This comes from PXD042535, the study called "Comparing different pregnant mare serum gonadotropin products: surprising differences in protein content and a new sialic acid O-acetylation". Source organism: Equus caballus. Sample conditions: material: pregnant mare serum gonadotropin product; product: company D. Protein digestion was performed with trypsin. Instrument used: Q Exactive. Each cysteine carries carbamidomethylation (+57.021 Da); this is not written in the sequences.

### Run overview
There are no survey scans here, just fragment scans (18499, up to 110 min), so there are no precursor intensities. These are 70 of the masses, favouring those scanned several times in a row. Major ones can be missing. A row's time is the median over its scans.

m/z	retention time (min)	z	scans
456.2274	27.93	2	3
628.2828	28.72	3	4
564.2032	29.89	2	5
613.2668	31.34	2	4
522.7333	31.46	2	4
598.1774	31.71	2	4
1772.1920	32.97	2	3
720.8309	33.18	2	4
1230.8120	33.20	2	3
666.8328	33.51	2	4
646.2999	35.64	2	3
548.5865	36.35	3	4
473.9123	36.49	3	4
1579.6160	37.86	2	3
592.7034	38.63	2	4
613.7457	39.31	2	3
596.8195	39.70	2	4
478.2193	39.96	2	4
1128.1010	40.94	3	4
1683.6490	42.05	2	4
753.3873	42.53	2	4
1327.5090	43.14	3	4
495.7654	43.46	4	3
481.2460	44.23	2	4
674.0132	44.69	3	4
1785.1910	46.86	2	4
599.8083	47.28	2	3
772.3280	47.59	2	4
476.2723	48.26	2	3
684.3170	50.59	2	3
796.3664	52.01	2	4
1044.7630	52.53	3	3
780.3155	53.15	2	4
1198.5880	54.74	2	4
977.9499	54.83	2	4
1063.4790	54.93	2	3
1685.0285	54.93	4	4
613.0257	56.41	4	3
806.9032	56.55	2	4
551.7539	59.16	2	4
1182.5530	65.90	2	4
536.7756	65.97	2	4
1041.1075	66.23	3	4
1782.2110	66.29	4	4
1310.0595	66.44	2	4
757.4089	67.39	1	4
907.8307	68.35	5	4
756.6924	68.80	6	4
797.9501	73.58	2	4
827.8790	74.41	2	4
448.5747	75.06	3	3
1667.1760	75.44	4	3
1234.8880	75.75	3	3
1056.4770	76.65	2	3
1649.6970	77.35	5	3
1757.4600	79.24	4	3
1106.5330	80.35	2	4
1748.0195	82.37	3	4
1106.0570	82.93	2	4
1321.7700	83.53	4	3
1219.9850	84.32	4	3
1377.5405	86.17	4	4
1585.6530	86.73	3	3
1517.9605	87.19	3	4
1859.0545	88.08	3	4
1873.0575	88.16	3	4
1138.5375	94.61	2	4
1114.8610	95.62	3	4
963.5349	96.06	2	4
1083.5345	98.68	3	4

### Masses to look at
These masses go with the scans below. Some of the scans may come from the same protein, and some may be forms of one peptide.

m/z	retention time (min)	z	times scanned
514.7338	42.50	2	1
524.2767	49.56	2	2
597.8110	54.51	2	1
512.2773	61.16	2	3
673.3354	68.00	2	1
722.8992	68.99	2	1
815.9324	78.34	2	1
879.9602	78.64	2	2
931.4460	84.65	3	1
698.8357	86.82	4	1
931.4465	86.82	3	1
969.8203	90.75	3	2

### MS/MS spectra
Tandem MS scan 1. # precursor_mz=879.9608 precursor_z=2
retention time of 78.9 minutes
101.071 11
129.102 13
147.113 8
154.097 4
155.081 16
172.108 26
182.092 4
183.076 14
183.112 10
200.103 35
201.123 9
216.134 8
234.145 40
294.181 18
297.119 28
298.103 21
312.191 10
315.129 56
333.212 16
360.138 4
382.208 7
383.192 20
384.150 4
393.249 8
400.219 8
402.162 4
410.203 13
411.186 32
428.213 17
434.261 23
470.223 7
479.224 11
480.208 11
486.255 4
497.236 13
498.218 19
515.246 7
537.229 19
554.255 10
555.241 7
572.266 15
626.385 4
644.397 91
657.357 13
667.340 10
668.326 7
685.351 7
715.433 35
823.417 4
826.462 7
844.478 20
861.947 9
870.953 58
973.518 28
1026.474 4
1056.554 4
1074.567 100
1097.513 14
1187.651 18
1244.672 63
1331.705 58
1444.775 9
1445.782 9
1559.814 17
Fragment matches: 147.113 = y1 +K; 234.145 = y2 +S; 333.212 = y3 +V; 434.261 = y4 +T; 644.397 = y6 +PL; 715.433 = y7 +A; 844.478 = y8 +E; 973.518 = y9 +E; 1074.567 = y10 +T; 1187.651 = y11 +I; 1244.672 = y12 +G; 1331.705 = y13 +S; 1444.775 = y14 +L; 1559.814 = y15 +D; 200.103 = b2 +QA; 315.129 = b3 +D; 428.213 = b4 +L; 515.246 = b5 +S; 572.266 = b6 +G; 685.351 = b7 +I; 129.102 = y1-18; 216.134 = y2-18; 626.385 = y6-18; 826.462 = y8-18; 1056.554 = y10-18; 657.357 = y13-18^2+; 182.092 = b2-18; 183.076 = b2-17; 297.119 = b3-18; 298.103 = b3-17; 410.203 = b4-18; 411.186 = b4-17; 497.236 = b5-18; 498.218 = b5-17; 554.255 = b6-18; 555.241 = b6-17; 667.340 = b7-18; 668.326 = b7-17; 1026.474 = b10-18; 1097.513 = b11-18; 101.071 = a1; 172.108 = a2; 400.219 = a4; 870.953 = parent-18^2+; 183.112 = int LS-18; 201.123 = int LS; 294.181 = int PLT-18; 312.191 = int PLT; 360.138 = int TEE; 1445.782 = y14 M+1
Proposed peptides:
  QADLSGITEEAPLTVSK - 99%

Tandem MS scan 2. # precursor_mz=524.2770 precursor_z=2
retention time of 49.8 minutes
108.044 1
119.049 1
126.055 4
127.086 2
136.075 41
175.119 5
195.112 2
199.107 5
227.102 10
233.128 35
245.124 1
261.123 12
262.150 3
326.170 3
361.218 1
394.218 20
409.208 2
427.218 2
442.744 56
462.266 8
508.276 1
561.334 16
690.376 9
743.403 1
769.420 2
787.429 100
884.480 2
Fragment matches: 175.119 = y1 +R; 262.150 = y2 +S; 361.218 = y3 +V; 462.266 = y4 +T; 561.334 = y5 +V; 690.376 = y6 +E; 787.429 = y7 +P; 394.218 = y7^2+; 884.480 = y8 +P; 442.744 = y8^2+; 261.123 = b2 +YP; 245.124 = y2-17; 769.420 = y7-18; 233.128 = a2; 195.112 = int PP; 199.107 = int PE-28; 227.102 = int PE; 326.170 = int PEV; 427.218 = int PEVT; 136.075 = immonium Y
Proposed peptides:
  YPPEVTVSR - 99%

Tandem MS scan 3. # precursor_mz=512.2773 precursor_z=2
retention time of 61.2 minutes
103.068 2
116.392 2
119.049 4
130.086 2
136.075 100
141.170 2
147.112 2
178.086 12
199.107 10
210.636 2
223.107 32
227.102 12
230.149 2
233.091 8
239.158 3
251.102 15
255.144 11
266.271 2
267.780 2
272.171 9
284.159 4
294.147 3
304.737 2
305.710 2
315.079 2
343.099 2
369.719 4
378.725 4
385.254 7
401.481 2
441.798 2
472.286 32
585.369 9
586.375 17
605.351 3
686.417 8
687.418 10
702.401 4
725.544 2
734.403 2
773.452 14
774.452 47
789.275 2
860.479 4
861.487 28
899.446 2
Fragment matches: 272.171 = y2 +PR; 385.254 = y3 +L; 472.286 = y4 +S; 585.369 = y5 +L; 686.417 = y6 +T; 773.452 = y7 +S; 860.479 = y8 +S; 251.102 = b2 +YS; 255.144 = y2-17; 233.091 = b2-18; 223.107 = a2; 136.075 = immonium Y
Proposed peptides:
  YSSTLSLPR - 99%

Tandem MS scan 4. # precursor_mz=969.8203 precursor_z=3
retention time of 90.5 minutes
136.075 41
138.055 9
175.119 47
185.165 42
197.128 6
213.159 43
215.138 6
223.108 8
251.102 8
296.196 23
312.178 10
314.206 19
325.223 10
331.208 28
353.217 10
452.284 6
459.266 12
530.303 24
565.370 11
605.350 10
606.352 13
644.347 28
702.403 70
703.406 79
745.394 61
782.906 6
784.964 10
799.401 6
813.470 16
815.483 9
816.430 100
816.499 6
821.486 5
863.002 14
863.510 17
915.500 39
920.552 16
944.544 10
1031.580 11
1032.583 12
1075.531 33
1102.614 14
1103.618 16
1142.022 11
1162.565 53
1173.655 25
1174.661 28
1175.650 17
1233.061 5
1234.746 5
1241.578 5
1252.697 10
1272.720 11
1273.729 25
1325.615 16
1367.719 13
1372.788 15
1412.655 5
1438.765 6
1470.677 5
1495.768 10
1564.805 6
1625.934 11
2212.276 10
Fragment matches: 175.119 = y1 +R; 331.208 = y3 +GV; 459.266 = y4 +Q; 530.303 = y5 +A; 644.347 = y6 +N; 745.394 = y7 +T; 816.430 = y8 +A; 915.500 = y9 +V; 1075.531 = y10 +C; 1162.565 = y11 +S; 1325.615 = y12 +Y; 1412.655 = y13 +S; 213.159 = b2 +VL; 314.206 = b3 +T; 821.486 = b8; 920.552 = b9 +V; 1252.697 = b12 +GFQ; 1367.719 = b13 +D; 1438.765 = b14 +A; 799.401 = y8-17; 296.196 = b3-18; 1564.805 = b16-18; 782.906 = b16-18^2+; 185.165 = a2; 197.128 = int LT-18; 215.138 = int LT; 223.108 = int SY-28; 251.102 = int SY; 136.075 = immonium Y
Proposed peptides:
  VLTLSLGHVGFQDAGSYSCVATNAQGVR - 99%

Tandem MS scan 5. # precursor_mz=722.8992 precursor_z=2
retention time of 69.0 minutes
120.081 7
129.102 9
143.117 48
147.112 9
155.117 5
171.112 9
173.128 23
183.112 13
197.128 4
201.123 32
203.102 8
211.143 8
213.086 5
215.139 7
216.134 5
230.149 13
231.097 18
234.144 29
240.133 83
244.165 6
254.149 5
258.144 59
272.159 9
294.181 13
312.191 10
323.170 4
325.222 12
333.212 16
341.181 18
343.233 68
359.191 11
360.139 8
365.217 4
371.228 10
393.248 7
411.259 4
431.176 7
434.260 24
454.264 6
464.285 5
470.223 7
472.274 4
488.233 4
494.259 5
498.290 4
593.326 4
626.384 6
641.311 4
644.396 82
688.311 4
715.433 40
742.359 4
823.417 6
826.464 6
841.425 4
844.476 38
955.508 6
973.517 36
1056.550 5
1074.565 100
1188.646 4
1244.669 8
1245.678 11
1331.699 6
Against scan 1, this peptide measures about 314.12 Da lighter. Shared peaks include that scan's y4, y6, y7, y8, y9, y10, y12 and y13. Moved by the same mass: that scan's b5 to 201.123 (b2 here), b6 to 258.144 (b3 here), b7 to 371.228 (b4 here).
Fragment matches: 147.112 = y1 +K; 234.144 = y2 +S; 333.212 = y3 +V; 434.260 = y4 +T; 644.396 = y6 +PL; 715.433 = y7 +A; 844.476 = y8 +E; 973.517 = y9 +E; 1074.565 = y10 +T; 1244.669 = y12 +GI; 1331.699 = y13 +S; 201.123 = b2 +LS; 258.144 = b3 +G; 371.228 = b4 +I; 472.274 = b5 +T; 129.102 = y1-18; 216.134 = y2-18; 626.384 = y6-18; 826.464 = y8-18; 955.508 = y9-18; 1056.550 = y10-18; 183.112 = b2-18; 240.133 = b3-18; 454.264 = b5-18; 173.128 = a2; 230.149 = a3; 343.233 = a4; 143.117 = int GI-28; 171.112 = int GI; 197.128 = int IT-18; 203.102 = int TE-28; 211.143 = int PL; 213.086 = int TE-18; 215.139 = int IT; 231.097 = int TE; 254.149 = int GIT-18; 272.159 = int GIT; 294.181 = int PLT-18; 312.191 = int PLT; 359.191 = int SGIT; 360.139 = int TEE; 411.259 = int PLTV; 431.176 = int TEEA; 498.290 = int PLTVS; 1245.678 = y12 M+1
Proposed peptides:
  LSGITEEAPLTVSK - 99%

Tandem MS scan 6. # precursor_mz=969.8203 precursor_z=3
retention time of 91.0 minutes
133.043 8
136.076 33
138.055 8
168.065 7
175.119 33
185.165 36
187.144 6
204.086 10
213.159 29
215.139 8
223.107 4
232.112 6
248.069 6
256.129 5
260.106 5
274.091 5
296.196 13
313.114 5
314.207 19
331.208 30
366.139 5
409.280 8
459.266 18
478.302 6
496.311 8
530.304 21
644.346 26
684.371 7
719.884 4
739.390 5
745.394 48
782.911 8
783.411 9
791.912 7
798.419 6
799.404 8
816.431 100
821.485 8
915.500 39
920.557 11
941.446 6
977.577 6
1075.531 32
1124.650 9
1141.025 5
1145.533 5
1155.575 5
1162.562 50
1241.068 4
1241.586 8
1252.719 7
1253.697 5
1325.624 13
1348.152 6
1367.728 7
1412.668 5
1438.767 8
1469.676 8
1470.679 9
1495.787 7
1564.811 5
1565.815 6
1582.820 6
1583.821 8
The same precursor as scan 4. Shared peaks include scan 4's y6, y7, y8, y9, y10, y11, y12 and y13.
Fragment matches: 175.119 = y1 +R; 331.208 = y3 +GV; 459.266 = y4 +Q; 530.304 = y5 +A; 644.346 = y6 +N; 745.394 = y7 +T; 816.431 = y8 +A; 915.500 = y9 +V; 1075.531 = y10 +C; 1162.562 = y11 +S; 1325.624 = y12 +Y; 1412.668 = y13 +S; 1469.676 = y14 +G; 1141.025 = y22^2+; 1348.152 = y26^2+; 213.159 = b2 +VL; 314.207 = b3 +T; 821.485 = b8; 920.557 = b9 +V; 977.577 = b10 +G; 1124.650 = b11 +F; 1367.728 = b13 +QD; 684.371 = b13^2+; 1438.767 = b14 +A; 719.884 = b14^2+; 1495.787 = b15 +G; 1582.820 = b16 +S; 791.912 = b16^2+; 798.419 = y8-18; 799.404 = y8-17; 1145.533 = y11-17; 296.196 = b3-18; 409.280 = b4-18; 496.311 = b5-18; 739.390 = b15-18^2+; 1564.811 = b16-18; 782.911 = b16-18^2+; 185.165 = a2; 187.144 = int LT-28; 215.139 = int LT; 232.112 = int CV-28; 248.069 = int SC; 260.106 = int CV; 133.043 = immonium C(cam); 136.076 = immonium Y; 783.411 = b16-18^2+ M+1; 1470.679 = y14 M+1; 1565.815 = b16-18 M+1; 1583.821 = b16 M+1
Proposed peptides:
  VLTLSLGHVGFQDAGSYSCVATNAQGVR - 99%

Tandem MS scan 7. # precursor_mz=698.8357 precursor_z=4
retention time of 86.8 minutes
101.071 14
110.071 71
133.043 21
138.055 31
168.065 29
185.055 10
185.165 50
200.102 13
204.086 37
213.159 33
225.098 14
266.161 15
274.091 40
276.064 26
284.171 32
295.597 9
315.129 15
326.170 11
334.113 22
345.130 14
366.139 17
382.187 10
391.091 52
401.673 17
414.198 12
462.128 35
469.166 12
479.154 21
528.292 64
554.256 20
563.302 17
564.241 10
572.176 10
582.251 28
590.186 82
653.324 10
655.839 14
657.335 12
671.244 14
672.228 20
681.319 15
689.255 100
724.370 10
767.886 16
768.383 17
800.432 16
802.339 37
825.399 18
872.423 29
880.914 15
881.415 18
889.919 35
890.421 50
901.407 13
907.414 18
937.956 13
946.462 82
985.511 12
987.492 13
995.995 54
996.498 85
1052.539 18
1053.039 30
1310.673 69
Fragment matches: 284.171 = y2 +HK; 528.292 = y4 +PF; 657.335 = y5 +E; 872.423 = y7 +SQ; 985.511 = y8 +L; 1310.673 = y11 +PEV; 655.839 = y11^2+; 724.370 = y12^2+ +H; 767.886 = y13^2+ +S; 825.399 = y14^2+ +D; 889.919 = y15^2+ +E; 946.462 = y16^2+ +L; 995.995 = y17^2+ +V; 1052.539 = y18^2+ +L; 276.064 = b2 +CD; 391.091 = b3 +D; 462.128 = b4 +A; 590.186 = b5 +Q; 689.255 = b6 +V; 802.339 = b7 +L; 901.407 = b8 +V; 266.161 = y2-18; 880.914 = y15-18^2+; 881.415 = y15-17^2+; 937.956 = y16-17^2+; 572.176 = b5-18; 671.244 = b6-18; 672.228 = b6-17; 133.043 = a1; 185.165 = int VL-28; 200.102 = int AQ; 213.159 = int VL; 225.098 = int SH; 315.129 = int DAQ; 326.170 = int PEV; 382.187 = int PFH; 414.198 = int DAQV; 469.166 = int EDSH; 101.071 = immonium Q; 110.071 = immonium H; 768.383 = y13^2+ M+1; 890.421 = y15^2+ M+1; 996.498 = y17^2+ M+1; 1053.039 = y18^2+ M+1
Proposed peptides:
  CDDAQVLVLEDSHPEVLSQEPFHK - 99%

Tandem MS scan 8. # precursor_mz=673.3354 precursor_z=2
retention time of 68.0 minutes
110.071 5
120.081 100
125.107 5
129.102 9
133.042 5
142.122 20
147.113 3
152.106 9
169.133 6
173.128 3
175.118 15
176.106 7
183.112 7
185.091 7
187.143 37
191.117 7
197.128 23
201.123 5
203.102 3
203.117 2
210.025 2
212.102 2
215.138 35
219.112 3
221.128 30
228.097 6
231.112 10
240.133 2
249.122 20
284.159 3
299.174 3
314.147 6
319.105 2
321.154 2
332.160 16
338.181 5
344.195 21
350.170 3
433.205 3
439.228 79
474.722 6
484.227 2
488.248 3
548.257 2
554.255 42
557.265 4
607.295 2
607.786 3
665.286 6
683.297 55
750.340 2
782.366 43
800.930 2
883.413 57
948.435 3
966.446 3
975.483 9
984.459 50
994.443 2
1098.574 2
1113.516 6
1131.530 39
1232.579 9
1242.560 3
Fragment matches: 175.118 = y1 +R; 338.181 = y2 +Y; 439.228 = y3 +T; 554.255 = y4 +D; 683.297 = y5 +E; 782.366 = y6 +V; 883.413 = y7 +T; 984.459 = y8 +T; 1131.530 = y9 +F; 1232.579 = y10 +T; 215.138 = b2 +LT; 321.154 = y2-17; 665.286 = y5-18; 433.205 = y7-18^2+; 966.446 = y8-18; 1113.516 = y9-18; 557.265 = y9-18^2+; 607.786 = y10-18^2+; 197.128 = b2-18; 344.195 = b3-18; 187.143 = a2; 173.128 = int TV-28; 183.112 = int TV-18; 185.091 = int TT-18; 201.123 = int TV; 203.102 = int TT; 221.128 = int TF-28; 231.112 = int TF-18; 249.122 = int TF; 332.160 = int TFT-18; 350.170 = int TFT; 120.081 = immonium F
Proposed peptides:
  LTFTTVEDTYR - 99%

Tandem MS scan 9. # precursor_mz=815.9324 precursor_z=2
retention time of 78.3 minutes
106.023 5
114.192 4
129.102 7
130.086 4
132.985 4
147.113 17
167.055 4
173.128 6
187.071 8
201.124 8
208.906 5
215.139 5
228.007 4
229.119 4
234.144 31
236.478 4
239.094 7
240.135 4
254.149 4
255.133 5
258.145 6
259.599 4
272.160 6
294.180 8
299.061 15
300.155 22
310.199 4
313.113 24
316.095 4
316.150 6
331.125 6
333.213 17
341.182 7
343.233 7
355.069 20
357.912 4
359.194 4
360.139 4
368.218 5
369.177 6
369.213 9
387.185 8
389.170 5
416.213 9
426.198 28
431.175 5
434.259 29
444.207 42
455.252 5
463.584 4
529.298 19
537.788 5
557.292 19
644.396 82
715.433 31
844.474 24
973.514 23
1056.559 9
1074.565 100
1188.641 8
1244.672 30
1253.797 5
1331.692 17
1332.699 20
Relative to scan 1, this peptide measures about 128.06 Da lighter. Recurring here: that scan's y4, y6, y7, y8, y9, y10, y12 and y13. Shifted by that mass: that scan's b3 to 187.071 (b2 here), b4 to 300.155 (b3 here), b5 to 387.185 (b4 here), b6 to 444.207 (b5 here), b7 to 557.292 (b6 here).
Fragment matches: 147.113 = y1 +K; 234.144 = y2 +S; 333.213 = y3 +V; 434.259 = y4 +T; 644.396 = y6 +PL; 715.433 = y7 +A; 844.474 = y8 +E; 973.514 = y9 +E; 1074.565 = y10 +T; 537.788 = y10^2+; 1244.672 = y12 +GI; 1331.692 = y13 +S; 187.071 = b2 +AD; 300.155 = b3 +L; 387.185 = b4 +S; 444.207 = b5 +G; 557.292 = b6 +I; 129.102 = y1-18; 130.086 = y1-17; 1056.559 = y10-18; 369.177 = b4-18; 426.198 = b5-18; 272.160 = a3; 359.194 = a4; 416.213 = a5; 529.298 = a6; 173.128 = int LS-28; 201.124 = int LS; 215.139 = int IT; 229.119 = int DL; 240.135 = int LSG-18; 258.145 = int LSG; 316.150 = int DLS; 360.139 = int TEE; 431.175 = int TEEA; 1332.699 = y13 M+1
Proposed peptides:
  ADLSGITEEAPLTVSK - 99%

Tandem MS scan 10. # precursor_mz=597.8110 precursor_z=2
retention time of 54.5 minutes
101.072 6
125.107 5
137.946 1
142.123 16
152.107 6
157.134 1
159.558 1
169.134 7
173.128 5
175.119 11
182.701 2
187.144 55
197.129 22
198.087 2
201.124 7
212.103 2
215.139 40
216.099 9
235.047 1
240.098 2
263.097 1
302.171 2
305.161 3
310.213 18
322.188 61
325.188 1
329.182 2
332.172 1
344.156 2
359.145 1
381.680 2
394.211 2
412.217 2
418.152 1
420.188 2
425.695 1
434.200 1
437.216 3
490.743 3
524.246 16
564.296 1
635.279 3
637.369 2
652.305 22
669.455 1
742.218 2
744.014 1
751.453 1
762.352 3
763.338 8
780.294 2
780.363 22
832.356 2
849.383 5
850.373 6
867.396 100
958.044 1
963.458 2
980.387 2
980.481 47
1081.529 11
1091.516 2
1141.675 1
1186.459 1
Fragment matches: 175.119 = y1 +R; 322.188 = y2 +F; 437.216 = y3 +D; 524.246 = y4 +S; 652.305 = y5 +Q; 780.363 = y6 +Q; 867.396 = y7 +S; 434.200 = y7^2+; 980.481 = y8 +I; 490.743 = y8^2+; 1081.529 = y9 +T; 215.139 = b2 +LT; 305.161 = y2-17; 420.188 = y3-17; 635.279 = y5-17; 762.352 = y6-18; 763.338 = y6-17; 381.680 = y6-18^2+; 849.383 = y7-18; 850.373 = y7-17; 963.458 = y8-17; 197.129 = b2-18; 310.213 = b3-18; 187.144 = a2; 173.128 = int IS-28; 198.087 = int SQ-18; 201.124 = int IS; 216.099 = int SQ; 302.171 = int TIS; 329.182 = int ISQ; 344.156 = int SQQ; 101.072 = immonium Q
Proposed peptides:
  LTISQQSDFR - 99%

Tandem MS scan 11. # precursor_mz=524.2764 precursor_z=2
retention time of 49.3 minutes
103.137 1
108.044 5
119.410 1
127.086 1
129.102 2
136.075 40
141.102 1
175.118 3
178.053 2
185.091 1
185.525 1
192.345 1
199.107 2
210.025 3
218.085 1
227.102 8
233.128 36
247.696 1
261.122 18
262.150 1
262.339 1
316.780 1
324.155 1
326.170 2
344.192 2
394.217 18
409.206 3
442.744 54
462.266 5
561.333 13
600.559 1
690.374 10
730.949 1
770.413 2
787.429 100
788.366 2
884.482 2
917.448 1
Same precursor as scan 2. The peaks in common include scan 2's y2, y4, y5, y6, y7, y7^2+, y8 and y8^2+.
Fragment matches: 175.118 = y1 +R; 262.150 = y2 +S; 462.266 = y4 +TV; 561.333 = y5 +V; 690.374 = y6 +E; 787.429 = y7 +P; 394.217 = y7^2+; 884.482 = y8 +P; 442.744 = y8^2+; 261.122 = b2 +YP; 344.192 = y3-17; 233.128 = a2; 199.107 = int PE-28; 227.102 = int PE; 324.155 = int PPE; 326.170 = int PEV; 136.075 = immonium Y
Proposed peptides:
  YPPEVTVSR - 99%

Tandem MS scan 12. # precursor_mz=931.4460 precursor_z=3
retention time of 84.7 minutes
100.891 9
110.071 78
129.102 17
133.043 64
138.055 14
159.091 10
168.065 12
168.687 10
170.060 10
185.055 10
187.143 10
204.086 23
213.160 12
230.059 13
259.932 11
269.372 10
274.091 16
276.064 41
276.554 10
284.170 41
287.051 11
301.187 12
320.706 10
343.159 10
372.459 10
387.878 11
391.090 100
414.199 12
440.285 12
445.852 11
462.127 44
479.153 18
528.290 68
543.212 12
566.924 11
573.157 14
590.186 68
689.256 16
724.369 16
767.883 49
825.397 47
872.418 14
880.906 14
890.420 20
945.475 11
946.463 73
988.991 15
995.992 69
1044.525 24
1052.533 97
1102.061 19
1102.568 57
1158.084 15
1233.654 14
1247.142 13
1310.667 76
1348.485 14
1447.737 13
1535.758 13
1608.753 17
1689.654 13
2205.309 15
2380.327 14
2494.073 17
Same neutral mass as scan 7, in a different charge state, but 2 min earlier. Recurring here: scan 7's y7, y11, y12^2+, y13^2+, y14^2+, y16^2+, y17^2+ and y18^2+.
Fragment matches: 284.170 = y2 +HK; 528.290 = y4 +PF; 872.418 = y7 +SQE; 1310.667 = y11; 1447.737 = y12 +H; 724.369 = y12^2+; 767.883 = y13^2+ +S; 825.397 = y14^2+ +D; 946.463 = y16^2+ +LE; 995.992 = y17^2+ +V; 1052.533 = y18^2+ +L; 1102.061 = y19^2+ +V; 276.064 = b2 +CD; 391.090 = b3 +D; 462.127 = b4 +A; 590.186 = b5 +Q; 689.256 = b6 +V; 129.102 = y1-18; 880.906 = y15-18^2+; 573.157 = b5-17; 133.043 = a1; 213.160 = int VL; 414.199 = int DAQV; 440.285 = int QVLV; 110.071 = immonium H
Proposed peptides:
  CDDAQVLVLEDSHPEVLSQEPFHK - 99%

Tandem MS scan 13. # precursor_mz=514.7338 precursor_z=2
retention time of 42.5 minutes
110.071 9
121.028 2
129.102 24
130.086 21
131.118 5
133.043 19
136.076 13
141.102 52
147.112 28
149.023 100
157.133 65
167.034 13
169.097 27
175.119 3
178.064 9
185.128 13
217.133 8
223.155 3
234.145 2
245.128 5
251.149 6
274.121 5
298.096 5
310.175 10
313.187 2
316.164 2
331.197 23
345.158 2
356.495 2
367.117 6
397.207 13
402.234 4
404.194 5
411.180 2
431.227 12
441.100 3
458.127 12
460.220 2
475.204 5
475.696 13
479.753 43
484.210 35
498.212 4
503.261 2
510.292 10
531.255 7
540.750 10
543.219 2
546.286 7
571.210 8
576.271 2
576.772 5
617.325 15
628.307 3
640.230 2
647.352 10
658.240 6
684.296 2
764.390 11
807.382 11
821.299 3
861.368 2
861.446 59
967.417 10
Fragment matches: nothing assigned
Proposed peptides: no peptide assigned
Seems to contain ions of: APPFAGSAPSK (2+, m/z 515.27): 147.112 = y1; 169.097 = b2; 234.145 = y2; 331.197 = y3; 402.234 = y4; 546.286 = y6; 617.325 = y7; 628.307 = b7; 764.390 = y8; 861.446 = y9

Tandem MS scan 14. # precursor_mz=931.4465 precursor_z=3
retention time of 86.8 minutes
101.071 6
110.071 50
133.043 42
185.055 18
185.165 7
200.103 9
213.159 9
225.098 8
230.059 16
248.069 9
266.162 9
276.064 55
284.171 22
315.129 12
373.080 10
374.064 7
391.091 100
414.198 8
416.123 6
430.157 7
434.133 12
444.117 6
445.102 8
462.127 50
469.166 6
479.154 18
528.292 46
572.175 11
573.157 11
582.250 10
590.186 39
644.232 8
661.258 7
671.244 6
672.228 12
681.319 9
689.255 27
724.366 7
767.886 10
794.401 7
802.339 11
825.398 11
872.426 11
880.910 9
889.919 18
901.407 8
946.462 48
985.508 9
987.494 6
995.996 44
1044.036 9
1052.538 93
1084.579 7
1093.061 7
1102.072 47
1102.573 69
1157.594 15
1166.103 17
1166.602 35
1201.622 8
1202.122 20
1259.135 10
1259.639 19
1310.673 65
Same precursor as scan 12, but 2 min later. Shared peaks include scan 12's y11, y12^2+, y13^2+, y14^2+, y16^2+, y17^2+, y18^2+ and y19^2+.
Fragment matches: 284.171 = y2 +HK; 528.292 = y4 +PF; 872.426 = y7 +SQE; 985.508 = y8 +L; 1084.579 = y9 +V; 1310.673 = y11 +PE; 724.366 = y12^2+ +H; 767.886 = y13^2+ +S; 825.398 = y14^2+ +D; 889.919 = y15^2+ +E; 946.462 = y16^2+ +L; 995.996 = y17^2+ +V; 1052.538 = y18^2+ +L; 1102.072 = y19^2+ +V; 1166.103 = y20^2+ +Q; 1201.622 = y21^2+ +A; 1259.135 = y22^2+ +D; 276.064 = b2 +CD; 391.091 = b3 +D; 462.127 = b4 +A; 590.186 = b5 +Q; 689.255 = b6 +V; 802.339 = b7 +L; 901.407 = b8 +V; 266.162 = y2-18; 880.910 = y15-18^2+; 1093.061 = y19-18^2+; 1157.594 = y20-17^2+; 373.080 = b3-18; 444.117 = b4-18; 572.175 = b5-18; 573.157 = b5-17; 671.244 = b6-18; 672.228 = b6-17; 133.043 = a1; 248.069 = a2; 434.133 = a4; 661.258 = a6; 185.165 = int VL-28; 200.103 = int AQ; 213.159 = int VL; 225.098 = int SH; 315.129 = int DAQ; 414.198 = int DAQV; 430.157 = int DDAQ; 469.166 = int EDSH; 101.071 = immonium Q; 110.071 = immonium H; 1102.573 = y19^2+ M+1; 1166.602 = y20^2+ M+1; 1202.122 = y21^2+ M+1; 1259.639 = y22^2+ M+1
Proposed peptides:
  CDDAQVLVLEDSHPEVLSQEPFHK - 99%

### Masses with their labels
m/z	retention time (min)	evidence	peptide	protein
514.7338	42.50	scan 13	unknown	-
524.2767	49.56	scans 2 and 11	YPPEVTVSR	CSF1R
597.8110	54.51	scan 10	LTISQQSDFR	CSF1R
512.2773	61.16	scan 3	YSSTLSLPR	CSF1R
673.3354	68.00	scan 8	LTFTTVEDTYR	CSF1R
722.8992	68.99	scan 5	LSGITEEAPLTVSK	Spi2-13
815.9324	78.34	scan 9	ADLSGITEEAPLTVSK	Spi2-13
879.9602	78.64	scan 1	QADLSGITEEAPLTVSK	Spi2-13
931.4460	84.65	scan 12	CDDAQVLVLEDSHPEVLSQEPFHK	CSF1R
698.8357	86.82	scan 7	CDDAQVLVLEDSHPEVLSQEPFHK	CSF1R
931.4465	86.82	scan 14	CDDAQVLVLEDSHPEVLSQEPFHK	CSF1R
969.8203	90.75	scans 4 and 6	VLTLSLGHVGFQDAGSYSCVATNAQGVR	CSF1R

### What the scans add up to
- Scans 1, 5 and 9: 3 peptides of Alpha-1-antitrypsin (Spi2-13, B5BV12). These scans cover residues 342-358 of its 421 residues.
- Scans 2, 3, 4, 6, 7, 8, 10, 11, 12 and 14: 6 peptides of Macrophage colony-stimulating factor 1 receptor (CSF1R, A0A9L0S2G1). These scans cover residues 244-253, 260-287, 349-368, 398-406 and 439-462 of its 968 residues.